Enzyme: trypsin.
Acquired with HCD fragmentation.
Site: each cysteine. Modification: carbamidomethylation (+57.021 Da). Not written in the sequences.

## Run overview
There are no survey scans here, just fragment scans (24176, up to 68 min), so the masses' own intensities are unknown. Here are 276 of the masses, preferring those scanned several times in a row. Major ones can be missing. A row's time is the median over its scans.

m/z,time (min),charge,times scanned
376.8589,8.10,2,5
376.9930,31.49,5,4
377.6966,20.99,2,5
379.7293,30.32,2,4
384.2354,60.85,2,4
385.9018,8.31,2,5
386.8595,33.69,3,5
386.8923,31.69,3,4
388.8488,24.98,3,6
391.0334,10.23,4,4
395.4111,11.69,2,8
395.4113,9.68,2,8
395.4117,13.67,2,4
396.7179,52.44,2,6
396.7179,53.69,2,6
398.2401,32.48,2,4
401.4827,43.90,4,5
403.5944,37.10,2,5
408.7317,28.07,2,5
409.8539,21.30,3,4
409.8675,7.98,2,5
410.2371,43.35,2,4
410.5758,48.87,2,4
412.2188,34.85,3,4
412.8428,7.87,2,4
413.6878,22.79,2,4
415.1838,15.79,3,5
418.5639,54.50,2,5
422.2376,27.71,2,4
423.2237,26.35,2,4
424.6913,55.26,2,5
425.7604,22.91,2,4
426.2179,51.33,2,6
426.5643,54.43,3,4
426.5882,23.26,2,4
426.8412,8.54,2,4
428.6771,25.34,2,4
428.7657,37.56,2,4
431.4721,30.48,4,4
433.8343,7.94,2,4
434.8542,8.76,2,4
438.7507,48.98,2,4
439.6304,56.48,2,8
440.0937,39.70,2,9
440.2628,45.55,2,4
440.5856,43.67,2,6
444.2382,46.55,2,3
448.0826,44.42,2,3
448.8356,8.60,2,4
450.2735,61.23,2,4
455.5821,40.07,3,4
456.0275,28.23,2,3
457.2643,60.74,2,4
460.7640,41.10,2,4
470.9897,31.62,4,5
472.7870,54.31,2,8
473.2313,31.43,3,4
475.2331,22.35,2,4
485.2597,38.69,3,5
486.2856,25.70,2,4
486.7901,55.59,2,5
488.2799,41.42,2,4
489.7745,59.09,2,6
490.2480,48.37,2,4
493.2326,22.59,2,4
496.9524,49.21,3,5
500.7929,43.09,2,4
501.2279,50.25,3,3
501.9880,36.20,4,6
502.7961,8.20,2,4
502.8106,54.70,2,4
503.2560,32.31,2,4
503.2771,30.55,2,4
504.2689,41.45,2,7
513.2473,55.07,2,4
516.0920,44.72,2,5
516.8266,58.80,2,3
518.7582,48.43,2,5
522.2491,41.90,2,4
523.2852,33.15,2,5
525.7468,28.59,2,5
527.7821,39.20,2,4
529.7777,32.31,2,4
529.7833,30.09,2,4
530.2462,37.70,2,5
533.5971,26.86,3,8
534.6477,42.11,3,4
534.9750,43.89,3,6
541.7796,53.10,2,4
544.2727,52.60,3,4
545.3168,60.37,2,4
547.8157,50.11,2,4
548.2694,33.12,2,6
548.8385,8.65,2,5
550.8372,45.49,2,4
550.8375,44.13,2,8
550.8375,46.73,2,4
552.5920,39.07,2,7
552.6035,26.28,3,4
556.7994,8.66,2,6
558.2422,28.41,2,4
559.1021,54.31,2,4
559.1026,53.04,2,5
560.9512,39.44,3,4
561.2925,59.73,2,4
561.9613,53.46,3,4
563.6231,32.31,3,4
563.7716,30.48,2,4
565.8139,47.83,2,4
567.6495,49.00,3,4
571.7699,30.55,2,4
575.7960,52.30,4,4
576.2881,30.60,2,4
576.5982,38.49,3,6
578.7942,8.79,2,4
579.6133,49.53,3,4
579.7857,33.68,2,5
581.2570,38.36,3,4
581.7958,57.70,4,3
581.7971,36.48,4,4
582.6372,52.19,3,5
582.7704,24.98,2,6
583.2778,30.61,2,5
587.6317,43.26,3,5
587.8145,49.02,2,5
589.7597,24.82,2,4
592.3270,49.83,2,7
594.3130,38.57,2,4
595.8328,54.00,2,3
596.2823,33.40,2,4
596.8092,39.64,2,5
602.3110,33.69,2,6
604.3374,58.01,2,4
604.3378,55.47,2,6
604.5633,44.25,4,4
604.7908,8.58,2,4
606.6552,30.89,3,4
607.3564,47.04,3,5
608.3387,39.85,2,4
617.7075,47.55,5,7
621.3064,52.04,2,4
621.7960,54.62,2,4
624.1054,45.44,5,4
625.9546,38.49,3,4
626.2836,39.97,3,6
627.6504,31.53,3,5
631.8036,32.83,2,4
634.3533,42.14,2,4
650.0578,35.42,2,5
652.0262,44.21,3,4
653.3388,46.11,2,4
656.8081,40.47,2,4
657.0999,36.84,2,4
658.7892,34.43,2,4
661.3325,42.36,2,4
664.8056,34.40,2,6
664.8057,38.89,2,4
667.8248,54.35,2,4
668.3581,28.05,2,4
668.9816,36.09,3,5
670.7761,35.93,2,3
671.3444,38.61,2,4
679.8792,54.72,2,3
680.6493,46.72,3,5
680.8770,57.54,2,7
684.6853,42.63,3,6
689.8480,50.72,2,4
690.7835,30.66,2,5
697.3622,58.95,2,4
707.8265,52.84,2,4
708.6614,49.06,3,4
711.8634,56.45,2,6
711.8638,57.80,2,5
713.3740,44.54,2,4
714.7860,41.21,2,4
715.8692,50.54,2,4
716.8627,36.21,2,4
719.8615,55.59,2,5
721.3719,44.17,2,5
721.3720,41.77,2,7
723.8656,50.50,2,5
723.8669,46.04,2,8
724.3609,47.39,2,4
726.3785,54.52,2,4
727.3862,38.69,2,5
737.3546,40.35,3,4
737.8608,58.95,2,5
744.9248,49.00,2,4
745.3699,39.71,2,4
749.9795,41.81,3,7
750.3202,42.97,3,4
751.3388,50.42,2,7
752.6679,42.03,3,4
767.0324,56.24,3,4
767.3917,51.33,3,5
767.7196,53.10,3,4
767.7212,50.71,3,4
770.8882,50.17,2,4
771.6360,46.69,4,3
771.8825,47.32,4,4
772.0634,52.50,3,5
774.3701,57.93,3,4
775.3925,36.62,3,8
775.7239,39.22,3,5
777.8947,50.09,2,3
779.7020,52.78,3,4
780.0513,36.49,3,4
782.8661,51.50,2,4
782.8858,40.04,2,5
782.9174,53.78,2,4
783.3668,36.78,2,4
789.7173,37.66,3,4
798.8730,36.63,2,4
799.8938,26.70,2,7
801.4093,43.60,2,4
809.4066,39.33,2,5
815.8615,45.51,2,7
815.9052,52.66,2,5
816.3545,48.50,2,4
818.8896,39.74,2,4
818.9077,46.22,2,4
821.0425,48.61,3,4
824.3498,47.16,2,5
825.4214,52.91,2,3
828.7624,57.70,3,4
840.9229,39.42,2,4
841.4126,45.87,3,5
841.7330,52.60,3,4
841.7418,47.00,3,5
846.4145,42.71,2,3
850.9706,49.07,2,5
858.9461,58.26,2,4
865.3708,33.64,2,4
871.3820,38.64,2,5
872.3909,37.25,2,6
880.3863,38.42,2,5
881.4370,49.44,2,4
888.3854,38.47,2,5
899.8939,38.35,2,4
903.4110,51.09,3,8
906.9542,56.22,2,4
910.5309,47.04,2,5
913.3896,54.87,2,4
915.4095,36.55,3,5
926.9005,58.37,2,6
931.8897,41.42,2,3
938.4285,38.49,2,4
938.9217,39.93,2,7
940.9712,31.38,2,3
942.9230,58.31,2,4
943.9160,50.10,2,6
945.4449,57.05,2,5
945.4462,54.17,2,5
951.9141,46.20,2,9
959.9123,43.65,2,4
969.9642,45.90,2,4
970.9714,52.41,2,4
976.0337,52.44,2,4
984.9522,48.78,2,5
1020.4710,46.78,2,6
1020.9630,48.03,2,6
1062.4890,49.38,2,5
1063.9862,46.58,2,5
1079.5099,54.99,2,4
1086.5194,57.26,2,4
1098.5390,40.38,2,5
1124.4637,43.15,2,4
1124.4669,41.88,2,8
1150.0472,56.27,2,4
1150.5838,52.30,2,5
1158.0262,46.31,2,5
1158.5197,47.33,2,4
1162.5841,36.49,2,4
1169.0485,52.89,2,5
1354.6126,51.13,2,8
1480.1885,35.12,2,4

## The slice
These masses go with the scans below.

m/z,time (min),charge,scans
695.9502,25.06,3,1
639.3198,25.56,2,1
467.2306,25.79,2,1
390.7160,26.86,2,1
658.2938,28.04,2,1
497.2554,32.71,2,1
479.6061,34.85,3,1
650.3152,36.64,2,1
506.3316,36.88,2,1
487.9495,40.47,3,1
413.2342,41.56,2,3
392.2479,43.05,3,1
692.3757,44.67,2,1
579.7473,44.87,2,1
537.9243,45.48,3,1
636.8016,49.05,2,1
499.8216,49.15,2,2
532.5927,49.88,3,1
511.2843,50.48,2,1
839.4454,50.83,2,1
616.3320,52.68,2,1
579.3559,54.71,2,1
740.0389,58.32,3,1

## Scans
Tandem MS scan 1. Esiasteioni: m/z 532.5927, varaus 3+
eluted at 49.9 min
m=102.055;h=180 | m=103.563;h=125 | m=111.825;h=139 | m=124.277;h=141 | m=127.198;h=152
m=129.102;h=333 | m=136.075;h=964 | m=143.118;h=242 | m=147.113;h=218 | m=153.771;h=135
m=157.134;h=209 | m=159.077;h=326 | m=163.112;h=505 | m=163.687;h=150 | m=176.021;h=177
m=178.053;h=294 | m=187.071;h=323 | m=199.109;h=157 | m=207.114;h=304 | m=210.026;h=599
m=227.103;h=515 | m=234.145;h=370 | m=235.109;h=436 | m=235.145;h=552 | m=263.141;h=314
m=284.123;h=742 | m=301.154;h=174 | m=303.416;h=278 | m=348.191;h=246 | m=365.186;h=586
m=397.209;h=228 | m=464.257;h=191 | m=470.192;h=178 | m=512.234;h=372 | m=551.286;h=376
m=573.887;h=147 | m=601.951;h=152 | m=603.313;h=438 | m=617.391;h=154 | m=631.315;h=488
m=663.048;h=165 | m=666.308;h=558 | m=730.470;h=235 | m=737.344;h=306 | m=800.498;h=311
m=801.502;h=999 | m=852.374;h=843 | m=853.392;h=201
Match: YALPEGIDADSVMSK, firm, 99%
Fragment matches:
m=102.055;h=180 (imm(E)) | m=103.563;h=125 (?) | m=111.825;h=139 (?) | m=124.277;h=141 (?) | m=127.198;h=152 (?)
m=129.102;h=333 (y1-H2O) | m=136.075;h=964 (imm(Y)) | m=143.118;h=242 (?) | m=147.113;h=218 (y1) | m=153.771;h=135 (?)
m=157.134;h=209 (?) | m=159.077;h=326 (?) | m=163.112;h=505 (?) | m=163.687;h=150 (?) | m=176.021;h=177 (?)
m=178.053;h=294 (?) | m=187.071;h=323 (?) | m=199.109;h=157 (?) | m=207.114;h=304 (a2) | m=210.026;h=599 (?)
m=227.103;h=515 (?) | m=234.145;h=370 (y2) | m=235.109;h=436 (b2) | m=235.145;h=552 (?) | m=263.141;h=314 (?)
m=284.123;h=742 (int. PEG) | m=301.154;h=174 (?) | m=303.416;h=278 (?) | m=348.191;h=246 (b3) | m=365.186;h=586 (y3)
m=397.209;h=228 (int. LPEG) | m=464.257;h=191 (y4) | m=470.192;h=178 (?) | m=512.234;h=372 (int. PEGID) | m=551.286;h=376 (y5)
m=573.887;h=147 (?) | m=601.951;h=152 (?) | m=603.313;h=438 (a6) | m=617.391;h=154 (?) | m=631.315;h=488 (b6)
m=663.048;h=165 (?) | m=666.308;h=558 (y6) | m=730.470;h=235 (?) | m=737.344;h=306 (y7) | m=800.498;h=311 (?)
m=801.502;h=999 (?) | m=852.374;h=843 (y8) | m=853.392;h=201 (?)

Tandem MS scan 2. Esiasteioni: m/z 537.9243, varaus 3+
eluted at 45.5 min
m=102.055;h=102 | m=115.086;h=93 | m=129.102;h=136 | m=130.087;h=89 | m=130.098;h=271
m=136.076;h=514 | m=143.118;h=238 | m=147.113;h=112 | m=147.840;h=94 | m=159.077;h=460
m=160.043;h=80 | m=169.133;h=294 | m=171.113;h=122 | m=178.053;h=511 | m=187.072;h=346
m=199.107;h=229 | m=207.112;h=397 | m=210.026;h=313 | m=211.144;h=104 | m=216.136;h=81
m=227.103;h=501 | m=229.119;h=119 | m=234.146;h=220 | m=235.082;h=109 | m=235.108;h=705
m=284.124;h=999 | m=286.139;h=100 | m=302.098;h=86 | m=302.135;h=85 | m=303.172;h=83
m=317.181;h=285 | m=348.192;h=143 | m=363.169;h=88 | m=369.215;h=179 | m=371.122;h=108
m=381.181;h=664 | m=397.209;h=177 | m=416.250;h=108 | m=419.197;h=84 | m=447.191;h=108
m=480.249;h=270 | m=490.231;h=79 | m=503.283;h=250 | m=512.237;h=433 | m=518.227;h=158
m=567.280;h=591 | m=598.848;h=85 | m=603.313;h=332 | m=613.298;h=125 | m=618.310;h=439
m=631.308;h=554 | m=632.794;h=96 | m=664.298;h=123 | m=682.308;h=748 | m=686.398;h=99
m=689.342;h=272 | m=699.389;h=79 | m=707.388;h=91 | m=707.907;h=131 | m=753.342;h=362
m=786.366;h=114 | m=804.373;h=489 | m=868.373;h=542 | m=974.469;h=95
Compared with scan 1, the neutral mass is about 15.99 Da heavier. The peaks in common include that scan's b2, b3, b6, y1 and y2. Moved by the same mass: that scan's y3 to 381.181, y4 to 480.249, y5 to 567.280, y6 to 682.308, y7 to 753.342.
Match: YALPEGIDADSVM(ox)SK, firm, 99%
Fragment matches:
m=102.055;h=102 (imm(E)) | m=115.086;h=93 (?) | m=129.102;h=136 (y1-H2O) | m=130.087;h=89 (y1-NH3) | m=130.098;h=271 (?)
m=136.076;h=514 (imm(Y)) | m=143.118;h=238 (int. GI-CO) | m=147.113;h=112 (y1) | m=147.840;h=94 (?) | m=159.077;h=460 (int. EG-CO)
m=160.043;h=80 (?) | m=169.133;h=294 (?) | m=171.113;h=122 (int. GI) | m=178.053;h=511 (?) | m=187.072;h=346 (int. EG)
m=199.107;h=229 (int. PE-CO) | m=207.112;h=397 (a2) | m=210.026;h=313 (?) | m=211.144;h=104 (int. LP) | m=216.136;h=81 (y2-H2O)
m=227.103;h=501 (int. PE) | m=229.119;h=119 (int. ID) | m=234.146;h=220 (y2) | m=235.082;h=109 (?) | m=235.108;h=705 (b2)
m=284.124;h=999 (int. PEG) | m=286.139;h=100 (int. GID) | m=302.098;h=86 (int. DAD) | m=302.135;h=85 (int. DSV) | m=303.172;h=83 (?)
m=317.181;h=285 (y3-CH4SO) | m=348.192;h=143 (b3) | m=363.169;h=88 (y3-H2O) | m=369.215;h=179 (?) | m=371.122;h=108 (?)
m=381.181;h=664 (y3) | m=397.209;h=177 (int. LPEG) | m=416.250;h=108 (y4-CH4SO) | m=419.197;h=84 (?) | m=447.191;h=108 (?)
m=480.249;h=270 (y4) | m=490.231;h=79 (?) | m=503.283;h=250 (y5-CH4SO) | m=512.237;h=433 (int. PEGID) | m=518.227;h=158 (?)
m=567.280;h=591 (y5) | m=598.848;h=85 (?) | m=603.313;h=332 (a6) | m=613.298;h=125 (b6-H2O) | m=618.310;h=439 (y6-CH4SO)
m=631.308;h=554 (b6) | m=632.794;h=96 (y12++) | m=664.298;h=123 (y6-H2O) | m=682.308;h=748 (y6) | m=686.398;h=99 (?)
m=689.342;h=272 (?) | m=699.389;h=79 (?) | m=707.388;h=91 (?) | m=707.907;h=131 (?) | m=753.342;h=362 (y7)
m=786.366;h=114 (?) | m=804.373;h=489 (y8-CH4SO) | m=868.373;h=542 (y8) | m=974.469;h=95 (?)

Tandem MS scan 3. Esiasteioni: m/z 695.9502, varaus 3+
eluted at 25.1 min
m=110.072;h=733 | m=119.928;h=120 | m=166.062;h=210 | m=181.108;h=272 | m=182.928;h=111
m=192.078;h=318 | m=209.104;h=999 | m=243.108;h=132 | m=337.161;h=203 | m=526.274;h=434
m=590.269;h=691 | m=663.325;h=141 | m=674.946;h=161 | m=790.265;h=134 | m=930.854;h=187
Match: AHQGNAYEEDDEHPGM(ox)NR, tentative, 60%
Fragment matches:
m=110.072;h=733 (imm(H)) | m=119.928;h=120 (?) | m=166.062;h=210 (?) | m=181.108;h=272 (a2) | m=182.928;h=111 (?)
m=192.078;h=318 (?) | m=209.104;h=999 (b2) | m=243.108;h=132 (int. GNA) | m=337.161;h=203 (b3) | m=526.274;h=434 (y5-CH4SO)
m=590.269;h=691 (y5) | m=663.325;h=141 (?) | m=674.946;h=161 (?) | m=790.265;h=134 (?) | m=930.854;h=187 (y16-NH3++)

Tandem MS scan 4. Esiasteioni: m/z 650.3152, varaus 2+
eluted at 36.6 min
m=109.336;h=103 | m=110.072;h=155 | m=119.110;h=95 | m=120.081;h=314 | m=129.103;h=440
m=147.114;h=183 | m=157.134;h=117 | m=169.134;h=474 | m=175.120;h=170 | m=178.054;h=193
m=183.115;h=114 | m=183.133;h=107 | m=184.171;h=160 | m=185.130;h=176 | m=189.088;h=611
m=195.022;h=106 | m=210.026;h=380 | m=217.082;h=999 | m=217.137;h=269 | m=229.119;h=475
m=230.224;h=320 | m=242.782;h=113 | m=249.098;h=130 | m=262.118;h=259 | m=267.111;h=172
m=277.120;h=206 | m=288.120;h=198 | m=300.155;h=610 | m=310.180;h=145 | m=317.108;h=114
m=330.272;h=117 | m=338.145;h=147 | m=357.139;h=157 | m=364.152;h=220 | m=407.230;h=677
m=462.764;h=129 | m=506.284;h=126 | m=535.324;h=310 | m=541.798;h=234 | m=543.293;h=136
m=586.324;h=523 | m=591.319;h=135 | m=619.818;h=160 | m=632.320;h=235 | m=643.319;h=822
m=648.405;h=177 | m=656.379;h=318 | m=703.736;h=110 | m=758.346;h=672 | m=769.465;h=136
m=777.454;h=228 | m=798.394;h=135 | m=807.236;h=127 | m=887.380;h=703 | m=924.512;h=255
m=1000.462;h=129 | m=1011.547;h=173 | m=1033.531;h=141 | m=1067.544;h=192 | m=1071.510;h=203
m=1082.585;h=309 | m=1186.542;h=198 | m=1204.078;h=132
Match: LDALEDGPNEAR, firm, 99%
Fragment matches:
m=109.336;h=103 (?) | m=110.072;h=155 (?) | m=119.110;h=95 (?) | m=120.081;h=314 (?) | m=129.103;h=440 (?)
m=147.114;h=183 (?) | m=157.134;h=117 (?) | m=169.134;h=474 (?) | m=175.120;h=170 (y1) | m=178.054;h=193 (?)
m=183.115;h=114 (?) | m=183.133;h=107 (?) | m=184.171;h=160 (?) | m=185.130;h=176 (?) | m=189.088;h=611 (?)
m=195.022;h=106 (?) | m=210.026;h=380 (?) | m=217.082;h=999 (?) | m=217.137;h=269 (?) | m=229.119;h=475 (b2)
m=230.224;h=320 (?) | m=242.782;h=113 (?) | m=249.098;h=130 (?) | m=262.118;h=259 (?) | m=267.111;h=172 (?)
m=277.120;h=206 (?) | m=288.120;h=198 (?) | m=300.155;h=610 (b3) | m=310.180;h=145 (?) | m=317.108;h=114 (?)
m=330.272;h=117 (?) | m=338.145;h=147 (?) | m=357.139;h=157 (?) | m=364.152;h=220 (?) | m=407.230;h=677 (?)
m=462.764;h=129 (?) | m=506.284;h=126 (?) | m=535.324;h=310 (?) | m=541.798;h=234 (?) | m=543.293;h=136 (?)
m=586.324;h=523 (?) | m=591.319;h=135 (?) | m=619.818;h=160 (?) | m=632.320;h=235 (?) | m=643.319;h=822 (y6)
m=648.405;h=177 (?) | m=656.379;h=318 (?) | m=703.736;h=110 (?) | m=758.346;h=672 (y7) | m=769.465;h=136 (?)
m=777.454;h=228 (?) | m=798.394;h=135 (?) | m=807.236;h=127 (?) | m=887.380;h=703 (?) | m=924.512;h=255 (?)
m=1000.462;h=129 (?) | m=1011.547;h=173 (?) | m=1033.531;h=141 (?) | m=1067.544;h=192 (?) | m=1071.510;h=203 (y10)
m=1082.585;h=309 (?) | m=1186.542;h=198 (y11) | m=1204.078;h=132 (?)

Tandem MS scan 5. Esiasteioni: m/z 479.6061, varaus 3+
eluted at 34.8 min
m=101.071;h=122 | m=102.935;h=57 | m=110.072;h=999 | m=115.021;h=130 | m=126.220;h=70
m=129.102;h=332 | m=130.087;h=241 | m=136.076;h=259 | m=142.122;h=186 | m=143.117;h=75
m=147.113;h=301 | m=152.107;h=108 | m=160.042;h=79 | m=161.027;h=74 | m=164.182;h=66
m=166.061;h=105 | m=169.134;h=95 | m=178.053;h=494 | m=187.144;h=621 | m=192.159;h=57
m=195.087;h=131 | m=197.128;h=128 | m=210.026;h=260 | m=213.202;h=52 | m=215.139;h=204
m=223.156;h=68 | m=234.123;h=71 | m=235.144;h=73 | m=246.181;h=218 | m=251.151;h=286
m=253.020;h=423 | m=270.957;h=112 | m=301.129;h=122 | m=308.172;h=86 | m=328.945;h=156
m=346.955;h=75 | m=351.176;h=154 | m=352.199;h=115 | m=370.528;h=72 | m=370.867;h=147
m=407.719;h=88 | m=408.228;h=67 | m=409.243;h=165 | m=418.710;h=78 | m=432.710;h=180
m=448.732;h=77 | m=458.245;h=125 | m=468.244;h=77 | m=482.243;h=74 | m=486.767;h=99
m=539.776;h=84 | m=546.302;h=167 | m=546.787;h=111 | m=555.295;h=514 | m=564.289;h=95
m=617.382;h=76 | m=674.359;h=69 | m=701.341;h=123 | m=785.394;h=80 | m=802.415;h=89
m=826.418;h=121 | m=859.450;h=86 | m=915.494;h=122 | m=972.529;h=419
Match: LTLHGLQQHYVK, firm, 99%
Fragment matches:
m=101.071;h=122 (imm(Q)) | m=102.935;h=57 (?) | m=110.072;h=999 (imm(H)) | m=115.021;h=130 (?) | m=126.220;h=70 (?)
m=129.102;h=332 (y1-H2O) | m=130.087;h=241 (y1-NH3) | m=136.076;h=259 (imm(Y)) | m=142.122;h=186 (?) | m=143.117;h=75 (?)
m=147.113;h=301 (y1) | m=152.107;h=108 (?) | m=160.042;h=79 (?) | m=161.027;h=74 (?) | m=164.182;h=66 (?)
m=166.061;h=105 (?) | m=169.134;h=95 (?) | m=178.053;h=494 (?) | m=187.144;h=621 (a2) | m=192.159;h=57 (?)
m=195.087;h=131 (int. HG) | m=197.128;h=128 (b2-H2O) | m=210.026;h=260 (?) | m=213.202;h=52 (?) | m=215.139;h=204 (b2)
m=223.156;h=68 (int. LH-CO) | m=234.123;h=71 (?) | m=235.144;h=73 (?) | m=246.181;h=218 (y2) | m=251.151;h=286 (int. LH)
m=253.020;h=423 (?) | m=270.957;h=112 (?) | m=301.129;h=122 (int. HY) | m=308.172;h=86 (int. LHG) | m=328.945;h=156 (?)
m=346.955;h=75 (?) | m=351.176;h=154 (?) | m=352.199;h=115 (int. TLH) | m=370.528;h=72 (?) | m=370.867;h=147 (?)
m=407.719;h=88 (?) | m=408.228;h=67 (y10+++) | m=409.243;h=165 (y3) | m=418.710;h=78 (?) | m=432.710;h=180 (?)
m=448.732;h=77 (?) | m=458.245;h=125 (?) | m=468.244;h=77 (?) | m=482.243;h=74 (?) | m=486.767;h=99 (y8++)
m=539.776;h=84 (?) | m=546.302;h=167 (y4) | m=546.787;h=111 (y9-NH3++) | m=555.295;h=514 (y9++) | m=564.289;h=95 (?)
m=617.382;h=76 (b6-H2O) | m=674.359;h=69 (y5) | m=701.341;h=123 (?) | m=785.394;h=80 (y6-NH3) | m=802.415;h=89 (y6)
m=826.418;h=121 (?) | m=859.450;h=86 (?) | m=915.494;h=122 (y7) | m=972.529;h=419 (y8)

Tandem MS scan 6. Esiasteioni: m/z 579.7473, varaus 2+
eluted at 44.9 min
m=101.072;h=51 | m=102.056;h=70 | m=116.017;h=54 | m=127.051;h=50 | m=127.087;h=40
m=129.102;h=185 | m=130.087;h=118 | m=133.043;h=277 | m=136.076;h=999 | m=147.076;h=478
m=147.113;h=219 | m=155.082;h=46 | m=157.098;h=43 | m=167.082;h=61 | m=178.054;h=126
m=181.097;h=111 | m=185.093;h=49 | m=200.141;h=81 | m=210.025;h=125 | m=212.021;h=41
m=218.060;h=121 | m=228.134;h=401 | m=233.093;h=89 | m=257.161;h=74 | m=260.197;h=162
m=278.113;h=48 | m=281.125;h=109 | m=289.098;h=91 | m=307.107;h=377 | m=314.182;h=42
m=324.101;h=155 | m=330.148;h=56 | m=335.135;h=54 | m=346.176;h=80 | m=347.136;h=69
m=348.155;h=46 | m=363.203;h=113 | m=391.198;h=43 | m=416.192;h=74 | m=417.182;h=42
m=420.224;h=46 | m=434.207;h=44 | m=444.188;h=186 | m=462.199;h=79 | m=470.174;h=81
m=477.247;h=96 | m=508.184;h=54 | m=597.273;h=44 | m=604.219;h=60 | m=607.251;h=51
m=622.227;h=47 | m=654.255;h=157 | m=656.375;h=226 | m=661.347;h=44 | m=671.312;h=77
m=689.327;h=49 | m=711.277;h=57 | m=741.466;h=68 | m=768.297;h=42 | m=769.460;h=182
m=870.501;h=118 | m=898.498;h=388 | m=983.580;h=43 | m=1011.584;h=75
Match: GGLYGGPSYCGA, firm, 99%
Fragment matches:
m=101.072;h=51 (?) | m=102.056;h=70 (?) | m=116.017;h=54 (?) | m=127.051;h=50 (?) | m=127.087;h=40 (?)
m=129.102;h=185 (?) | m=130.087;h=118 (?) | m=133.043;h=277 (imm(C(cam))) | m=136.076;h=999 (imm(Y)) | m=147.076;h=478 (y2)
m=147.113;h=219 (?) | m=155.082;h=46 (?) | m=157.098;h=43 (?) | m=167.082;h=61 (?) | m=178.054;h=126 (?)
m=181.097;h=111 (?) | m=185.093;h=49 (?) | m=200.141;h=81 (a3) | m=210.025;h=125 (?) | m=212.021;h=41 (?)
m=218.060;h=121 (?) | m=228.134;h=401 (b3) | m=233.093;h=89 (?) | m=257.161;h=74 (?) | m=260.197;h=162 (?)
m=278.113;h=48 (int. YGG) | m=281.125;h=109 (?) | m=289.098;h=91 (y3-H2O) | m=307.107;h=377 (y3) | m=314.182;h=42 (?)
m=324.101;h=155 (?) | m=330.148;h=56 (int. PSY-H2O) | m=335.135;h=54 (?) | m=346.176;h=80 (?) | m=347.136;h=69 (?)
m=348.155;h=46 (int. PSY) | m=363.203;h=113 (a4) | m=391.198;h=43 (b4) | m=416.192;h=74 (?) | m=417.182;h=42 (?)
m=420.224;h=46 (?) | m=434.207;h=44 (?) | m=444.188;h=186 (?) | m=462.199;h=79 (?) | m=470.174;h=81 (y4)
m=477.247;h=96 (?) | m=508.184;h=54 (int. PSYC) | m=597.273;h=44 (?) | m=604.219;h=60 (?) | m=607.251;h=51 (?)
m=622.227;h=47 (?) | m=654.255;h=157 (y6) | m=656.375;h=226 (?) | m=661.347;h=44 (?) | m=671.312;h=77 (b8-H2O)
m=689.327;h=49 (b8) | m=711.277;h=57 (y7) | m=741.466;h=68 (?) | m=768.297;h=42 (y8) | m=769.460;h=182 (?)
m=870.501;h=118 (?) | m=898.498;h=388 (?) | m=983.580;h=43 (?) | m=1011.584;h=75 (?)

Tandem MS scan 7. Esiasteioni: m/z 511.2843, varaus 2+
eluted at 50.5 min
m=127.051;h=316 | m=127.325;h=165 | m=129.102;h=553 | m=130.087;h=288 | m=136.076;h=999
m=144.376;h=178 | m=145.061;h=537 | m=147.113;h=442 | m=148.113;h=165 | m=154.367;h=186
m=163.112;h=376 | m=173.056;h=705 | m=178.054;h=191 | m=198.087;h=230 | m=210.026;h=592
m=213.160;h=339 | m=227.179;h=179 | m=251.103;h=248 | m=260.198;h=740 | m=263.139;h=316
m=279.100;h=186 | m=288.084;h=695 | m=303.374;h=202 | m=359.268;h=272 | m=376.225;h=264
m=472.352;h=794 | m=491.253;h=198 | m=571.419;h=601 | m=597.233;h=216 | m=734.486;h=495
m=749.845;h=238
Match: DGDYVLVLK, firm, 99%
Fragment matches:
m=127.051;h=316 (?) | m=127.325;h=165 (?) | m=129.102;h=553 (y1-H2O) | m=130.087;h=288 (y1-NH3) | m=136.076;h=999 (imm(Y))
m=144.376;h=178 (?) | m=145.061;h=537 (a2) | m=147.113;h=442 (y1) | m=148.113;h=165 (?) | m=154.367;h=186 (?)
m=163.112;h=376 (?) | m=173.056;h=705 (b2) | m=178.054;h=191 (?) | m=198.087;h=230 (?) | m=210.026;h=592 (?)
m=213.160;h=339 (int. VL) | m=227.179;h=179 (?) | m=251.103;h=248 (int. DY-CO) | m=260.198;h=740 (y2) | m=263.139;h=316 (int. YV)
m=279.100;h=186 (int. DY) | m=288.084;h=695 (b3) | m=303.374;h=202 (?) | m=359.268;h=272 (y3) | m=376.225;h=264 (int. YVL)
m=472.352;h=794 (y4) | m=491.253;h=198 (int. DYVL) | m=571.419;h=601 (y5) | m=597.233;h=216 (?) | m=734.486;h=495 (y6)
m=749.845;h=238 (?)

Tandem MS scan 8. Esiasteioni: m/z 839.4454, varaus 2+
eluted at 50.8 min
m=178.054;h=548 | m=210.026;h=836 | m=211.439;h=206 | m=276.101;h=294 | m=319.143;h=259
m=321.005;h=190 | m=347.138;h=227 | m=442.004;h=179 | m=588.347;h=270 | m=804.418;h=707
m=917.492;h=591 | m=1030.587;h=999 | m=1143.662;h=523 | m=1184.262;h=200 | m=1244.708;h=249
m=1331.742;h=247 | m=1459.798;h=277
Match: AM(ox)GASTILITDVVQSR, firm, 99%
Fragment matches:
m=178.054;h=548 (?) | m=210.026;h=836 (?) | m=211.439;h=206 (?) | m=276.101;h=294 (b3) | m=319.143;h=259 (a4)
m=321.005;h=190 (?) | m=347.138;h=227 (b4) | m=442.004;h=179 (?) | m=588.347;h=270 (y5) | m=804.418;h=707 (y7)
m=917.492;h=591 (y8) | m=1030.587;h=999 (y9) | m=1143.662;h=523 (y10) | m=1184.262;h=200 (?) | m=1244.708;h=249 (y11)
m=1331.742;h=247 (y12) | m=1459.798;h=277 (y14)

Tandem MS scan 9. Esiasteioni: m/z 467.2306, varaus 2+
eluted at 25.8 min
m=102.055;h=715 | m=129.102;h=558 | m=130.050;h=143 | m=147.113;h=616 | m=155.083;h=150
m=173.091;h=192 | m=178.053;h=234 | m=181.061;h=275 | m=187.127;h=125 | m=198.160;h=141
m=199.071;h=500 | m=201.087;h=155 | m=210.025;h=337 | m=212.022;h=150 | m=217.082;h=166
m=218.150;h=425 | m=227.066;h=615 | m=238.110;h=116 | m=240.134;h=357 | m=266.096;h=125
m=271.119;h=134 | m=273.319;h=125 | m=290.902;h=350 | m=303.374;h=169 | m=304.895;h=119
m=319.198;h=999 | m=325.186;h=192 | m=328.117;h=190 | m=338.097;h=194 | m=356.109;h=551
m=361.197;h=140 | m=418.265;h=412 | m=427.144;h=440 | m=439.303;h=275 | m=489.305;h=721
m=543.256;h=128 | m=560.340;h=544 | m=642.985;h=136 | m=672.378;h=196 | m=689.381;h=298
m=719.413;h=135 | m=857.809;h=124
Match: EDEAAVTAK, firm, 99%
Fragment matches:
m=102.055;h=715 (a1) | m=129.102;h=558 (y1-H2O) | m=130.050;h=143 (?) | m=147.113;h=616 (y1) | m=155.083;h=150 (int. TA-H2O)
m=173.091;h=192 (int. TA) | m=178.053;h=234 (?) | m=181.061;h=275 (?) | m=187.127;h=125 (?) | m=198.160;h=141 (?)
m=199.071;h=500 (?) | m=201.087;h=155 (int. EA) | m=210.025;h=337 (?) | m=212.022;h=150 (?) | m=217.082;h=166 (a2)
m=218.150;h=425 (y2) | m=227.066;h=615 (b2-H2O) | m=238.110;h=116 (?) | m=240.134;h=357 (?) | m=266.096;h=125 (?)
m=271.119;h=134 (?) | m=273.319;h=125 (?) | m=290.902;h=350 (?) | m=303.374;h=169 (?) | m=304.895;h=119 (?)
m=319.198;h=999 (y3) | m=325.186;h=192 (?) | m=328.117;h=190 (?) | m=338.097;h=194 (?) | m=356.109;h=551 (b3-H2O)
m=361.197;h=140 (?) | m=418.265;h=412 (y4) | m=427.144;h=440 (b4-H2O) | m=439.303;h=275 (?) | m=489.305;h=721 (y5)
m=543.256;h=128 (?) | m=560.340;h=544 (y6) | m=642.985;h=136 (?) | m=672.378;h=196 (?) | m=689.381;h=298 (y7)
m=719.413;h=135 (?) | m=857.809;h=124 (?)

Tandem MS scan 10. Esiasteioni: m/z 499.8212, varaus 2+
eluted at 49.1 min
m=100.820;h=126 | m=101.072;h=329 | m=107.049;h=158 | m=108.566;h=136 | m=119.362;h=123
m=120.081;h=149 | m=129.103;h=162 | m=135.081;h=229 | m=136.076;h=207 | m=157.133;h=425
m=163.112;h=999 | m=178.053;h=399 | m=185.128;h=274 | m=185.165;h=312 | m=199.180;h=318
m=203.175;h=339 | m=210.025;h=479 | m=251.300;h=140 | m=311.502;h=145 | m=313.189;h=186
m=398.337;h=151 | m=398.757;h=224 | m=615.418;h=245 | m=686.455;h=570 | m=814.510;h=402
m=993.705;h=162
Match: ALQALLLTR, good, 90%
Fragment matches:
m=100.820;h=126 (?) | m=101.072;h=329 (imm(Q)) | m=107.049;h=158 (?) | m=108.566;h=136 (?) | m=119.362;h=123 (?)
m=120.081;h=149 (?) | m=129.103;h=162 (?) | m=135.081;h=229 (?) | m=136.076;h=207 (?) | m=157.133;h=425 (a2)
m=163.112;h=999 (?) | m=178.053;h=399 (?) | m=185.128;h=274 (b2) | m=185.165;h=312 (?) | m=199.180;h=318 (?)
m=203.175;h=339 (?) | m=210.025;h=479 (?) | m=251.300;h=140 (?) | m=311.502;h=145 (?) | m=313.189;h=186 (b3)
m=398.337;h=151 (?) | m=398.757;h=224 (y7-H2O++) | m=615.418;h=245 (y5) | m=686.455;h=570 (y6) | m=814.510;h=402 (y7)
m=993.705;h=162 (?)

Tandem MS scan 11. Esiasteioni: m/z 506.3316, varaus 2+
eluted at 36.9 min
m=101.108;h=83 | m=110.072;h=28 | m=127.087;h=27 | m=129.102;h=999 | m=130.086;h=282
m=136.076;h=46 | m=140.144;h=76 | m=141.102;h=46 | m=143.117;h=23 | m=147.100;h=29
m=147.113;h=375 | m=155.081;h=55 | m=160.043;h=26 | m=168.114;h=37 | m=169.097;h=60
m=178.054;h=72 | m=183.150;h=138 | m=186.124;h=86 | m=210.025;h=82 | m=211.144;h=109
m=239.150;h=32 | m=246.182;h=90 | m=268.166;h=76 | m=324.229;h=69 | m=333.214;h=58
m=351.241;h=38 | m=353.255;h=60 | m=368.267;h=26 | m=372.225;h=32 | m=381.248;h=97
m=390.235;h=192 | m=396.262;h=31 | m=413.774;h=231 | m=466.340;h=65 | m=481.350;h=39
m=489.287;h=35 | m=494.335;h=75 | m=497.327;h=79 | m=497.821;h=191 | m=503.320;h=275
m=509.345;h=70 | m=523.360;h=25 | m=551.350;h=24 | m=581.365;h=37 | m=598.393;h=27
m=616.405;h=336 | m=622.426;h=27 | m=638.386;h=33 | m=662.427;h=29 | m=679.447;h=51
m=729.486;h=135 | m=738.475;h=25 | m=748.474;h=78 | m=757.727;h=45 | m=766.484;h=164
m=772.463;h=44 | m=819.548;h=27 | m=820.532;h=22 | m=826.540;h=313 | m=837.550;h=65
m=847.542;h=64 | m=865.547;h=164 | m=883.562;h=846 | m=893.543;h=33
Match: KGPLLLGSVK, firm, 99%
Fragment matches:
m=101.108;h=83 (a1) | m=110.072;h=28 (?) | m=127.087;h=27 (int. GP-CO) | m=129.102;h=999 (y1-H2O) | m=130.086;h=282 (y1-NH3)
m=136.076;h=46 (?) | m=140.144;h=76 (?) | m=141.102;h=46 (?) | m=143.117;h=23 (?) | m=147.100;h=29 (?)
m=147.113;h=375 (y1) | m=155.081;h=55 (int. GP) | m=160.043;h=26 (?) | m=168.114;h=37 (b2-H2O) | m=169.097;h=60 (b2-NH3)
m=178.054;h=72 (?) | m=183.150;h=138 (int. PL-CO) | m=186.124;h=86 (b2) | m=210.025;h=82 (?) | m=211.144;h=109 (int. PL)
m=239.150;h=32 (?) | m=246.182;h=90 (y2) | m=268.166;h=76 (int. GPL) | m=324.229;h=69 (int. PLL) | m=333.214;h=58 (y3)
m=351.241;h=38 (?) | m=353.255;h=60 (?) | m=368.267;h=26 (a4) | m=372.225;h=32 (y4-H2O) | m=381.248;h=97 (int. GPLL)
m=390.235;h=192 (y4) | m=396.262;h=31 (b4) | m=413.774;h=231 (y8++) | m=466.340;h=65 (?) | m=481.350;h=39 (a5)
m=489.287;h=35 (?) | m=494.335;h=75 (int. PLLLG) | m=497.327;h=79 (prec-H2O++) | m=497.821;h=191 (prec-NH3++) | m=503.320;h=275 (y5)
m=509.345;h=70 (b5) | m=523.360;h=25 (?) | m=551.350;h=24 (?) | m=581.365;h=37 (int. PLLLGS) | m=598.393;h=27 (y6-H2O)
m=616.405;h=336 (y6) | m=622.426;h=27 (b6) | m=638.386;h=33 (?) | m=662.427;h=29 (b7-NH3) | m=679.447;h=51 (b7)
m=729.486;h=135 (y7) | m=738.475;h=25 (?) | m=748.474;h=78 (b8-H2O) | m=757.727;h=45 (?) | m=766.484;h=164 (b8)
m=772.463;h=44 (?) | m=819.548;h=27 (?) | m=820.532;h=22 (?) | m=826.540;h=313 (y8) | m=837.550;h=65 (a9)
m=847.542;h=64 (b9-H2O) | m=865.547;h=164 (b9) | m=883.562;h=846 (y9) | m=893.543;h=33 (?)

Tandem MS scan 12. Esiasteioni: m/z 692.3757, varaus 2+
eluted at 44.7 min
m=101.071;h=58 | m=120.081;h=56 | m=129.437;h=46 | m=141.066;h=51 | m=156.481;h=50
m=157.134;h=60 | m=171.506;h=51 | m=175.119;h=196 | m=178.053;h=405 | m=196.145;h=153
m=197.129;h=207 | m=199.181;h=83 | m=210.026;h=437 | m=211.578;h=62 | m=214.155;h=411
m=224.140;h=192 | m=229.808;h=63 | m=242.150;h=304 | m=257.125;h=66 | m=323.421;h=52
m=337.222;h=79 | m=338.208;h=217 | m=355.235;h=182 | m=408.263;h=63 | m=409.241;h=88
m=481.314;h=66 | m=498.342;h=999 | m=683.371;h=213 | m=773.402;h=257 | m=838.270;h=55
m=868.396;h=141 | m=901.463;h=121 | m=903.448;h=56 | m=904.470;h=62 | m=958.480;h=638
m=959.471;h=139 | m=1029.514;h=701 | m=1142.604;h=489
Match: QLLAGQCDPIIR, firm, 99%
Fragment matches:
m=101.071;h=58 (a1) | m=120.081;h=56 (?) | m=129.437;h=46 (?) | m=141.066;h=51 (?) | m=156.481;h=50 (?)
m=157.134;h=60 (?) | m=171.506;h=51 (?) | m=175.119;h=196 (y1) | m=178.053;h=405 (?) | m=196.145;h=153 (?)
m=197.129;h=207 (?) | m=199.181;h=83 (?) | m=210.026;h=437 (?) | m=211.578;h=62 (?) | m=214.155;h=411 (a2)
m=224.140;h=192 (b2-H2O) | m=229.808;h=63 (?) | m=242.150;h=304 (b2) | m=257.125;h=66 (int. AGQ) | m=323.421;h=52 (?)
m=337.222;h=79 (b3-H2O) | m=338.208;h=217 (b3-NH3) | m=355.235;h=182 (b3) | m=408.263;h=63 (b4-H2O) | m=409.241;h=88 (?)
m=481.314;h=66 (y4-NH3) | m=498.342;h=999 (y4) | m=683.371;h=213 (prec-H2O++) | m=773.402;h=257 (y6) | m=838.270;h=55 (?)
m=868.396;h=141 (b8-H2O) | m=901.463;h=121 (y7) | m=903.448;h=56 (?) | m=904.470;h=62 (?) | m=958.480;h=638 (y8)
m=959.471;h=139 (?) | m=1029.514;h=701 (y9) | m=1142.604;h=489 (y10)

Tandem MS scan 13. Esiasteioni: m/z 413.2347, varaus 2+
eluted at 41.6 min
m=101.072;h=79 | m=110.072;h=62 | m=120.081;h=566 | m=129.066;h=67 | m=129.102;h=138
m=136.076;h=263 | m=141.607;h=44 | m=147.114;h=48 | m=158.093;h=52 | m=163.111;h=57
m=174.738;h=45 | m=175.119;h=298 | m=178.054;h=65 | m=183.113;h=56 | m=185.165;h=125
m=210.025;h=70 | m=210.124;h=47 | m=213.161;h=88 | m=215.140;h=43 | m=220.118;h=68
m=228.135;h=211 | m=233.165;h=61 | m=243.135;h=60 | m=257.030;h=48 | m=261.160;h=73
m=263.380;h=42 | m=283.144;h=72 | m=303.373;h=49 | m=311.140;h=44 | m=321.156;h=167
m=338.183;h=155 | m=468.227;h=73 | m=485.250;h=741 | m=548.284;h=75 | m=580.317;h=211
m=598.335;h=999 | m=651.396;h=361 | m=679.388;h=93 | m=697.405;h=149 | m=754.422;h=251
Match: AGVIFYR, firm, 99%
Fragment matches:
m=101.072;h=79 (a2) | m=110.072;h=62 (?) | m=120.081;h=566 (imm(F)) | m=129.066;h=67 (b2) | m=129.102;h=138 (?)
m=136.076;h=263 (imm(Y)) | m=141.607;h=44 (?) | m=147.114;h=48 (?) | m=158.093;h=52 (y1-NH3) | m=163.111;h=57 (?)
m=174.738;h=45 (?) | m=175.119;h=298 (y1) | m=178.054;h=65 (?) | m=183.113;h=56 (?) | m=185.165;h=125 (int. VI-CO)
m=210.025;h=70 (?) | m=210.124;h=47 (b3-H2O) | m=213.161;h=88 (int. VI) | m=215.140;h=43 (?) | m=220.118;h=68 (?)
m=228.135;h=211 (b3) | m=233.165;h=61 (int. IF-CO) | m=243.135;h=60 (?) | m=257.030;h=48 (?) | m=261.160;h=73 (int. IF)
m=263.380;h=42 (?) | m=283.144;h=72 (int. FY-CO) | m=303.373;h=49 (?) | m=311.140;h=44 (int. FY) | m=321.156;h=167 (y2-NH3)
m=338.183;h=155 (y2) | m=468.227;h=73 (y3-NH3) | m=485.250;h=741 (y3) | m=548.284;h=75 (?) | m=580.317;h=211 (?)
m=598.335;h=999 (y4) | m=651.396;h=361 (?) | m=679.388;h=93 (?) | m=697.405;h=149 (y5) | m=754.422;h=251 (y6)

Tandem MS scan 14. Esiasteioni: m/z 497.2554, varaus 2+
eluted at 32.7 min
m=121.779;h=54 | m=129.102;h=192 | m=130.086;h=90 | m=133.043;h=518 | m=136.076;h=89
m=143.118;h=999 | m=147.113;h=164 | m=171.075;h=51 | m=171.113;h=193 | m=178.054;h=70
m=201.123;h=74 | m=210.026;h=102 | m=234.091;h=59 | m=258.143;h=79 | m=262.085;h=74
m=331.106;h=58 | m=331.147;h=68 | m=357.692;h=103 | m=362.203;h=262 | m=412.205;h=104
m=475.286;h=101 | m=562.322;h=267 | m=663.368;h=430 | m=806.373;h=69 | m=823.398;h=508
Match: GLCTSLSQK, firm, 99%
Fragment matches:
m=121.779;h=54 (?) | m=129.102;h=192 (y1-H2O) | m=130.086;h=90 (y1-NH3) | m=133.043;h=518 (imm(C(cam))) | m=136.076;h=89 (?)
m=143.118;h=999 (a2) | m=147.113;h=164 (y1) | m=171.075;h=51 (?) | m=171.113;h=193 (b2) | m=178.054;h=70 (?)
m=201.123;h=74 (int. SL) | m=210.026;h=102 (?) | m=234.091;h=59 (int. CT-CO) | m=258.143;h=79 (y2-NH3) | m=262.085;h=74 (int. CT)
m=331.106;h=58 (?) | m=331.147;h=68 (b3) | m=357.692;h=103 (?) | m=362.203;h=262 (y3) | m=412.205;h=104 (y7++)
m=475.286;h=101 (y4) | m=562.322;h=267 (y5) | m=663.368;h=430 (y6) | m=806.373;h=69 (y7-NH3) | m=823.398;h=508 (y7)

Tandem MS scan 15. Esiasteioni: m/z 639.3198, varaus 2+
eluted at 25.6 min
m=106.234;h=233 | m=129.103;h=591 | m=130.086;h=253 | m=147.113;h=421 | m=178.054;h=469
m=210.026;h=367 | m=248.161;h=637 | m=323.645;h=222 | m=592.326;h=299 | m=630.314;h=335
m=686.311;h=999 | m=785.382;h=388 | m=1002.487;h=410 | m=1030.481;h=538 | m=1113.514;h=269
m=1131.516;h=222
Match: REVEGDVSSATK, good, 90%
Fragment matches:
m=106.234;h=233 (?) | m=129.103;h=591 (y1-H2O) | m=130.086;h=253 (y1-NH3) | m=147.113;h=421 (y1) | m=178.054;h=469 (?)
m=210.026;h=367 (?) | m=248.161;h=637 (y2) | m=323.645;h=222 (?) | m=592.326;h=299 (y6) | m=630.314;h=335 (prec-H2O++)
m=686.311;h=999 (b6) | m=785.382;h=388 (b7) | m=1002.487;h=410 (a10) | m=1030.481;h=538 (b10) | m=1113.514;h=269 (b11-H2O)
m=1131.516;h=222 (b11)

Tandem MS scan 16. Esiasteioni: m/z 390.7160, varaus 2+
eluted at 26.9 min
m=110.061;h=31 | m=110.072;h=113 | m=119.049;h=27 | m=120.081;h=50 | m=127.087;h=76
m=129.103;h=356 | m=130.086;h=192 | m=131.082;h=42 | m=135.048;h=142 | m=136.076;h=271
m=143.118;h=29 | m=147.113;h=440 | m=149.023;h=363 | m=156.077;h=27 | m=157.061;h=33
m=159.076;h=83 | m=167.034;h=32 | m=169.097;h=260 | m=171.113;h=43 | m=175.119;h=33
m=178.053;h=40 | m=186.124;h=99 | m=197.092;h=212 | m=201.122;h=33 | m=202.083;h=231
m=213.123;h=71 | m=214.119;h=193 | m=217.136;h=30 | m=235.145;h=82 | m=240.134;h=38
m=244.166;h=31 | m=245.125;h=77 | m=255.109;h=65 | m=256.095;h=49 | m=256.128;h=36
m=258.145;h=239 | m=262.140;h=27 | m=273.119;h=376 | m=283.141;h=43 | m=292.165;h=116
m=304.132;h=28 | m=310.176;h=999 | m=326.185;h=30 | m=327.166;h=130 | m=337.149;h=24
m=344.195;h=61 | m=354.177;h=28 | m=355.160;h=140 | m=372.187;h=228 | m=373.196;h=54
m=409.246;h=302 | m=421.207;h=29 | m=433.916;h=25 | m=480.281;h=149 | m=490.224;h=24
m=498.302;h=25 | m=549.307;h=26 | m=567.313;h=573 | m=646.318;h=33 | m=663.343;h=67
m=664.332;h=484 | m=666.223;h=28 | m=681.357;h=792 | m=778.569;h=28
Match: VNSAVYK, firm, 99%
Fragment matches:
m=110.061;h=31 (?) | m=110.072;h=113 (?) | m=119.049;h=27 (?) | m=120.081;h=50 (?) | m=127.087;h=76 (?)
m=129.103;h=356 (y1-H2O) | m=130.086;h=192 (y1-NH3) | m=131.082;h=42 (int. SA-CO) | m=135.048;h=142 (?) | m=136.076;h=271 (imm(Y))
m=143.118;h=29 (int. AV-CO) | m=147.113;h=440 (y1) | m=149.023;h=363 (?) | m=156.077;h=27 (?) | m=157.061;h=33 (?)
m=159.076;h=83 (int. SA) | m=167.034;h=32 (?) | m=169.097;h=260 (?) | m=171.113;h=43 (int. AV) | m=175.119;h=33 (?)
m=178.053;h=40 (?) | m=186.124;h=99 (a2) | m=197.092;h=212 (b2-NH3) | m=201.122;h=33 (?) | m=202.083;h=231 (int. NS)
m=213.123;h=71 (?) | m=214.119;h=193 (b2) | m=217.136;h=30 (?) | m=235.145;h=82 (?) | m=240.134;h=38 (int. SAV-H2O)
m=244.166;h=31 (?) | m=245.125;h=77 (?) | m=255.109;h=65 (int. NSA-H2O) | m=256.095;h=49 (?) | m=256.128;h=36 (?)
m=258.145;h=239 (int. SAV) | m=262.140;h=27 (?) | m=273.119;h=376 (int. NSA) | m=283.141;h=43 (b3-H2O) | m=292.165;h=116 (y2-H2O)
m=304.132;h=28 (?) | m=310.176;h=999 (y2) | m=326.185;h=30 (?) | m=327.166;h=130 (?) | m=337.149;h=24 (?)
m=344.195;h=61 (a4) | m=354.177;h=28 (b4-H2O) | m=355.160;h=140 (b4-NH3) | m=372.187;h=228 (b4) | m=373.196;h=54 (?)
m=409.246;h=302 (y3) | m=421.207;h=29 (int. SAVY) | m=433.916;h=25 (?) | m=480.281;h=149 (y4) | m=490.224;h=24 (?)
m=498.302;h=25 (?) | m=549.307;h=26 (y5-H2O) | m=567.313;h=573 (y5) | m=646.318;h=33 (?) | m=663.343;h=67 (y6-H2O)
m=664.332;h=484 (y6-NH3) | m=666.223;h=28 (?) | m=681.357;h=792 (y6) | m=778.569;h=28 (?)

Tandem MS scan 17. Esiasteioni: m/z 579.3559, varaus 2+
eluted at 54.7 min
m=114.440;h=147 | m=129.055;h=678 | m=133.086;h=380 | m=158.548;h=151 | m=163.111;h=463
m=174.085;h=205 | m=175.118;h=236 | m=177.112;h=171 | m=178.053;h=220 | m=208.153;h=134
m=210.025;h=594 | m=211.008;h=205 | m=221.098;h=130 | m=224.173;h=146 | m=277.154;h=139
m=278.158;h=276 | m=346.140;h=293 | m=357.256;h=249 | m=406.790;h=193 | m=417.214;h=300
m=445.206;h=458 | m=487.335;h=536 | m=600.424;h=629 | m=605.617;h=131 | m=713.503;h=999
Match: (pyro)-QYAVLIALKR, firm, 99%
Fragment matches:
m=114.440;h=147 (?) | m=129.055;h=678 (?) | m=133.086;h=380 (?) | m=158.548;h=151 (?) | m=163.111;h=463 (?)
m=174.085;h=205 (?) | m=175.118;h=236 (y1) | m=177.112;h=171 (?) | m=178.053;h=220 (?) | m=208.153;h=134 (?)
m=210.025;h=594 (?) | m=211.008;h=205 (?) | m=221.098;h=130 (?) | m=224.173;h=146 (?) | m=277.154;h=139 (?)
m=278.158;h=276 (?) | m=346.140;h=293 (b3) | m=357.256;h=249 (y6++) | m=406.790;h=193 (y7++) | m=417.214;h=300 (a4)
m=445.206;h=458 (b4) | m=487.335;h=536 (y4) | m=600.424;h=629 (y5) | m=605.617;h=131 (?) | m=713.503;h=999 (y6)

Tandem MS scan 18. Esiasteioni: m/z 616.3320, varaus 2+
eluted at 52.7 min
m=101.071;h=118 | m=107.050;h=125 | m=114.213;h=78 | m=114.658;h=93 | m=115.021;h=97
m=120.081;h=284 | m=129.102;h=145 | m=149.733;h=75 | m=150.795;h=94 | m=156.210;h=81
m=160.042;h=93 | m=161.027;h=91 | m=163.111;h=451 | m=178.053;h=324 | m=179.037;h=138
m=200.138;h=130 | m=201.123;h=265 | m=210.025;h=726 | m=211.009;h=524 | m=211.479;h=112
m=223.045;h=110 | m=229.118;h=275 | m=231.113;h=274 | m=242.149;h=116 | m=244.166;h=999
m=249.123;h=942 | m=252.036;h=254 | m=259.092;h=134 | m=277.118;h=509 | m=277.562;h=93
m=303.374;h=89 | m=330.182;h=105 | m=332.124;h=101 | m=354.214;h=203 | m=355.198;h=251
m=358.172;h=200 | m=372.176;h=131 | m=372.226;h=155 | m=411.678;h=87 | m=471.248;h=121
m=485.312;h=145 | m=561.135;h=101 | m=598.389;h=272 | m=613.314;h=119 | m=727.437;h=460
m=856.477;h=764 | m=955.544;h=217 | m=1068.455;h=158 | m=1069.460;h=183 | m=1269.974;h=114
Match: EFVEELLQPK, firm, 99%
Fragment matches:
m=101.071;h=118 (imm(Q)) | m=107.050;h=125 (?) | m=114.213;h=78 (?) | m=114.658;h=93 (?) | m=115.021;h=97 (?)
m=120.081;h=284 (imm(F)) | m=129.102;h=145 (y1-H2O) | m=149.733;h=75 (?) | m=150.795;h=94 (?) | m=156.210;h=81 (?)
m=160.042;h=93 (?) | m=161.027;h=91 (?) | m=163.111;h=451 (?) | m=178.053;h=324 (?) | m=179.037;h=138 (?)
m=200.138;h=130 (?) | m=201.123;h=265 (int. VE-CO) | m=210.025;h=726 (?) | m=211.009;h=524 (?) | m=211.479;h=112 (?)
m=223.045;h=110 (?) | m=229.118;h=275 (int. VE) | m=231.113;h=274 (?) | m=242.149;h=116 (int. LQ) | m=244.166;h=999 (y2)
m=249.123;h=942 (a2) | m=252.036;h=254 (?) | m=259.092;h=134 (int. EE) | m=277.118;h=509 (b2) | m=277.562;h=93 (?)
m=303.374;h=89 (?) | m=330.182;h=105 (?) | m=332.124;h=101 (?) | m=354.214;h=203 (y3-H2O) | m=355.198;h=251 (y3-NH3)
m=358.172;h=200 (b3-H2O) | m=372.176;h=131 (int. EEL) | m=372.226;h=155 (y3) | m=411.678;h=87 (?) | m=471.248;h=121 (int. VEEL)
m=485.312;h=145 (y4) | m=561.135;h=101 (?) | m=598.389;h=272 (y5) | m=613.314;h=119 (?) | m=727.437;h=460 (y6)
m=856.477;h=764 (y7) | m=955.544;h=217 (y8) | m=1068.455;h=158 (?) | m=1069.460;h=183 (?) | m=1269.974;h=114 (?)

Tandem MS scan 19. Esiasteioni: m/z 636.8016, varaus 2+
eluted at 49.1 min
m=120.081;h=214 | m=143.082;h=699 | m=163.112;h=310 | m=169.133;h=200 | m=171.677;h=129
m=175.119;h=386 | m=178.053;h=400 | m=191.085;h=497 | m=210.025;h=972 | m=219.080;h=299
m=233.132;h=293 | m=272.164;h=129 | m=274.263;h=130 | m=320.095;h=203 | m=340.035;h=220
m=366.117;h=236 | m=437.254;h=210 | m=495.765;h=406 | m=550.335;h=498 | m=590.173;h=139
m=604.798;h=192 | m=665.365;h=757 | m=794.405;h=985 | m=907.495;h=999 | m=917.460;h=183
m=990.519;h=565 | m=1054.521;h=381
Match: SMM(ox)LEDLYVR, firm, 99%
Fragment matches:
m=120.081;h=214 (?) | m=143.082;h=699 (?) | m=163.112;h=310 (?) | m=169.133;h=200 (?) | m=171.677;h=129 (?)
m=175.119;h=386 (y1) | m=178.053;h=400 (?) | m=191.085;h=497 (a2) | m=210.025;h=972 (?) | m=219.080;h=299 (b2)
m=233.132;h=293 (?) | m=272.164;h=129 (?) | m=274.263;h=130 (?) | m=320.095;h=203 (?) | m=340.035;h=220 (?)
m=366.117;h=236 (b3) | m=437.254;h=210 (y3) | m=495.765;h=406 (?) | m=550.335;h=498 (y4) | m=590.173;h=139 (?)
m=604.798;h=192 (?) | m=665.365;h=757 (y5) | m=794.405;h=985 (y6) | m=907.495;h=999 (y7) | m=917.460;h=183 (?)
m=990.519;h=565 (?) | m=1054.521;h=381 (y8)

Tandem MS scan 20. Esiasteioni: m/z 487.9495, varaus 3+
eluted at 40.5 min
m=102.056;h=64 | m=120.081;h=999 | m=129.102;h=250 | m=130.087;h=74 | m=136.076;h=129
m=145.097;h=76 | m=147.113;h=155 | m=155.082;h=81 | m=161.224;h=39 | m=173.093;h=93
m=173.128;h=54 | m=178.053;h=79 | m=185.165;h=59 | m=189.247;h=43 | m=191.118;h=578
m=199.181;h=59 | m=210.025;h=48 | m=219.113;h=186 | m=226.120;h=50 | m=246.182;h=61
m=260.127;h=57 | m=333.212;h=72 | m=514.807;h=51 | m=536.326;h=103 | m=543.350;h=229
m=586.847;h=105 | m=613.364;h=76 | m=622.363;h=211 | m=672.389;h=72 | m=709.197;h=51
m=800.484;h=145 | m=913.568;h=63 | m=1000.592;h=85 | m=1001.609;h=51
Match: AFATASLKEPISVK, firm, 99%
Fragment matches:
m=102.056;h=64 (imm(E)) | m=120.081;h=999 (imm(F)) | m=129.102;h=250 (y1-H2O) | m=130.087;h=74 (y1-NH3) | m=136.076;h=129 (?)
m=145.097;h=76 (int. AT-CO) | m=147.113;h=155 (y1) | m=155.082;h=81 (int. AT-H2O) | m=161.224;h=39 (?) | m=173.093;h=93 (int. AT)
m=173.128;h=54 (?) | m=178.053;h=79 (?) | m=185.165;h=59 (?) | m=189.247;h=43 (?) | m=191.118;h=578 (a2)
m=199.181;h=59 (?) | m=210.025;h=48 (?) | m=219.113;h=186 (b2) | m=226.120;h=50 (?) | m=246.182;h=61 (y2)
m=260.127;h=57 (?) | m=333.212;h=72 (y3) | m=514.807;h=51 (?) | m=536.326;h=103 (y10++) | m=543.350;h=229 (y5)
m=586.847;h=105 (y11++) | m=613.364;h=76 (y12-H2O++) | m=622.363;h=211 (y12++) | m=672.389;h=72 (y6) | m=709.197;h=51 (?)
m=800.484;h=145 (y7) | m=913.568;h=63 (y8) | m=1000.592;h=85 (y9) | m=1001.609;h=51 (?)

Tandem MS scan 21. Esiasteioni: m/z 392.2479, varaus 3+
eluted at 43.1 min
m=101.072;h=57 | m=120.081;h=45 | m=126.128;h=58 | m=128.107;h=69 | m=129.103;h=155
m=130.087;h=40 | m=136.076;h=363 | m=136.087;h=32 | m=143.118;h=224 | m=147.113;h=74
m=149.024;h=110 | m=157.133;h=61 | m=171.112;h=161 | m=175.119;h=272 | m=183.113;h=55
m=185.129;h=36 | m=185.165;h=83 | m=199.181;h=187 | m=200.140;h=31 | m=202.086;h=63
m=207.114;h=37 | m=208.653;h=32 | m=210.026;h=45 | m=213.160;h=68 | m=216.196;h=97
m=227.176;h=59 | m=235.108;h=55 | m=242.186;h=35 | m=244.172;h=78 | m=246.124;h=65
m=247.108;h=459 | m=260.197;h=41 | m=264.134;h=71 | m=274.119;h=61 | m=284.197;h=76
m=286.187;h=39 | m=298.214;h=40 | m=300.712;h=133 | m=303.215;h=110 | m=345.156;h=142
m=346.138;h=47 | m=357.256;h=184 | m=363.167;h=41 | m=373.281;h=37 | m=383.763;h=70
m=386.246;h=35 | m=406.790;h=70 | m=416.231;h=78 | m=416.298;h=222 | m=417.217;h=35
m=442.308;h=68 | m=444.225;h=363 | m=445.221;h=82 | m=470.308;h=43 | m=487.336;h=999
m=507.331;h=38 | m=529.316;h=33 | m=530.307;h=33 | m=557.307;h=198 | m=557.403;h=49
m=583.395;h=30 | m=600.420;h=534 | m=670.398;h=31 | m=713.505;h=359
Against scan 17, the neutral mass is about 17.02 Da heavier. The peaks in common include that scan's y1, y4, y5, y6, y6++ and y7++. Shifted by that mass: scan 17's b3 to 363.167.
Match: QYAVLIALKR, firm, 99%
Fragment matches:
m=101.072;h=57 (a1) | m=120.081;h=45 (?) | m=126.128;h=58 (?) | m=128.107;h=69 (?) | m=129.103;h=155 (?)
m=130.087;h=40 (?) | m=136.076;h=363 (imm(Y)) | m=136.087;h=32 (?) | m=143.118;h=224 (int. AV-CO) | m=147.113;h=74 (?)
m=149.024;h=110 (?) | m=157.133;h=61 (int. IA-CO) | m=171.112;h=161 (int. AV) | m=175.119;h=272 (y1) | m=183.113;h=55 (?)
m=185.129;h=36 (int. IA) | m=185.165;h=83 (int. VL-CO) | m=199.181;h=187 (int. LI-CO) | m=200.140;h=31 (y3-NH3++) | m=202.086;h=63 (?)
m=207.114;h=37 (int. YA-CO) | m=208.653;h=32 (y3++) | m=210.026;h=45 (?) | m=213.160;h=68 (int. VL) | m=216.196;h=97 (?)
m=227.176;h=59 (int. LI) | m=235.108;h=55 (int. YA) | m=242.186;h=35 (int. LK) | m=244.172;h=78 (y4++) | m=246.124;h=65 (?)
m=247.108;h=459 (?) | m=260.197;h=41 (?) | m=264.134;h=71 (a2) | m=274.119;h=61 (b2-H2O) | m=284.197;h=76 (int. AVL)
m=286.187;h=39 (y2-NH3) | m=298.214;h=40 (int. LIA) | m=300.712;h=133 (y5++) | m=303.215;h=110 (y2) | m=345.156;h=142 (b3-H2O)
m=346.138;h=47 (b3-NH3) | m=357.256;h=184 (y6++) | m=363.167;h=41 (b3) | m=373.281;h=37 (?) | m=383.763;h=70 (?)
m=386.246;h=35 (prec-H2O+++) | m=406.790;h=70 (y7++) | m=416.231;h=78 (?) | m=416.298;h=222 (y3) | m=417.217;h=35 (?)
m=442.308;h=68 (y8++) | m=444.225;h=363 (b4-H2O) | m=445.221;h=82 (?) | m=470.308;h=43 (y4-NH3) | m=487.336;h=999 (y4)
m=507.331;h=38 (?) | m=529.316;h=33 (?) | m=530.307;h=33 (?) | m=557.307;h=198 (b5-H2O) | m=557.403;h=49 (?)
m=583.395;h=30 (y5-NH3) | m=600.420;h=534 (y5) | m=670.398;h=31 (b6-H2O) | m=713.505;h=359 (y6)

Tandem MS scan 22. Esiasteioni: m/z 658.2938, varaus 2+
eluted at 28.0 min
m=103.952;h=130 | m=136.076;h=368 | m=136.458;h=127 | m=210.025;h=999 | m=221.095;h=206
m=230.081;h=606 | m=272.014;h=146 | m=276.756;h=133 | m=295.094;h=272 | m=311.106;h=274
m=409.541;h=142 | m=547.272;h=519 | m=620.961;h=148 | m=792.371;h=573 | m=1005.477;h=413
Match: YM(ox)NVSSAPDTSK, good, 90%
Fragment matches:
m=103.952;h=130 (?) | m=136.076;h=368 (imm(Y)) | m=136.458;h=127 (?) | m=210.025;h=999 (?) | m=221.095;h=206 (?)
m=230.081;h=606 (?) | m=272.014;h=146 (?) | m=276.756;h=133 (?) | m=295.094;h=272 (?) | m=311.106;h=274 (b2)
m=409.541;h=142 (?) | m=547.272;h=519 (y5) | m=620.961;h=148 (?) | m=792.371;h=573 (y8) | m=1005.477;h=413 (y10)

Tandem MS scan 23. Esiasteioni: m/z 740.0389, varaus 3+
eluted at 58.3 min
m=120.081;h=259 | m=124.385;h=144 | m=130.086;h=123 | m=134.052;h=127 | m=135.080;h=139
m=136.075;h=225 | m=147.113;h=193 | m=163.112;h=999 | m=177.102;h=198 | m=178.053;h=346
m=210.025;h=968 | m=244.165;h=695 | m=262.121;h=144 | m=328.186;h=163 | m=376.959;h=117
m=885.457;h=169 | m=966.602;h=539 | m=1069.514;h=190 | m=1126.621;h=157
Match: unidentified

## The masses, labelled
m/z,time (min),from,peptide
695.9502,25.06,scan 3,AHQGNAYEEDDEHPGM(ox)NR (uncertain)
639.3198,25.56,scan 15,REVEGDVSSATK
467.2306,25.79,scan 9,EDEAAVTAK
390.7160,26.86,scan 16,VNSAVYK
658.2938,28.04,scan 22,YM(ox)NVSSAPDTSK
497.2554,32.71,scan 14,GLCTSLSQK
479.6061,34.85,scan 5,LTLHGLQQHYVK
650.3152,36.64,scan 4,LDALEDGPNEAR
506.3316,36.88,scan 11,KGPLLLGSVK
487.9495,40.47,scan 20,AFATASLKEPISVK
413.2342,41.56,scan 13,AGVIFYR
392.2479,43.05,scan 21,QYAVLIALKR
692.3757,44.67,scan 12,QLLAGQCDPIIR
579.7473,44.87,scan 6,GGLYGGPSYCGA
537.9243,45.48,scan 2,YALPEGIDADSVM(ox)SK
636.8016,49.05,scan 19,SMM(ox)LEDLYVR
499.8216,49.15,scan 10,ALQALLLTR
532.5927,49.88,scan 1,YALPEGIDADSVMSK
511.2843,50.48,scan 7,DGDYVLVLK
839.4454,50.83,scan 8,AM(ox)GASTILITDVVQSR
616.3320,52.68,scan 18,EFVEELLQPK
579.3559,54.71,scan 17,(pyro)-QYAVLIALKR
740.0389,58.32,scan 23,unassigned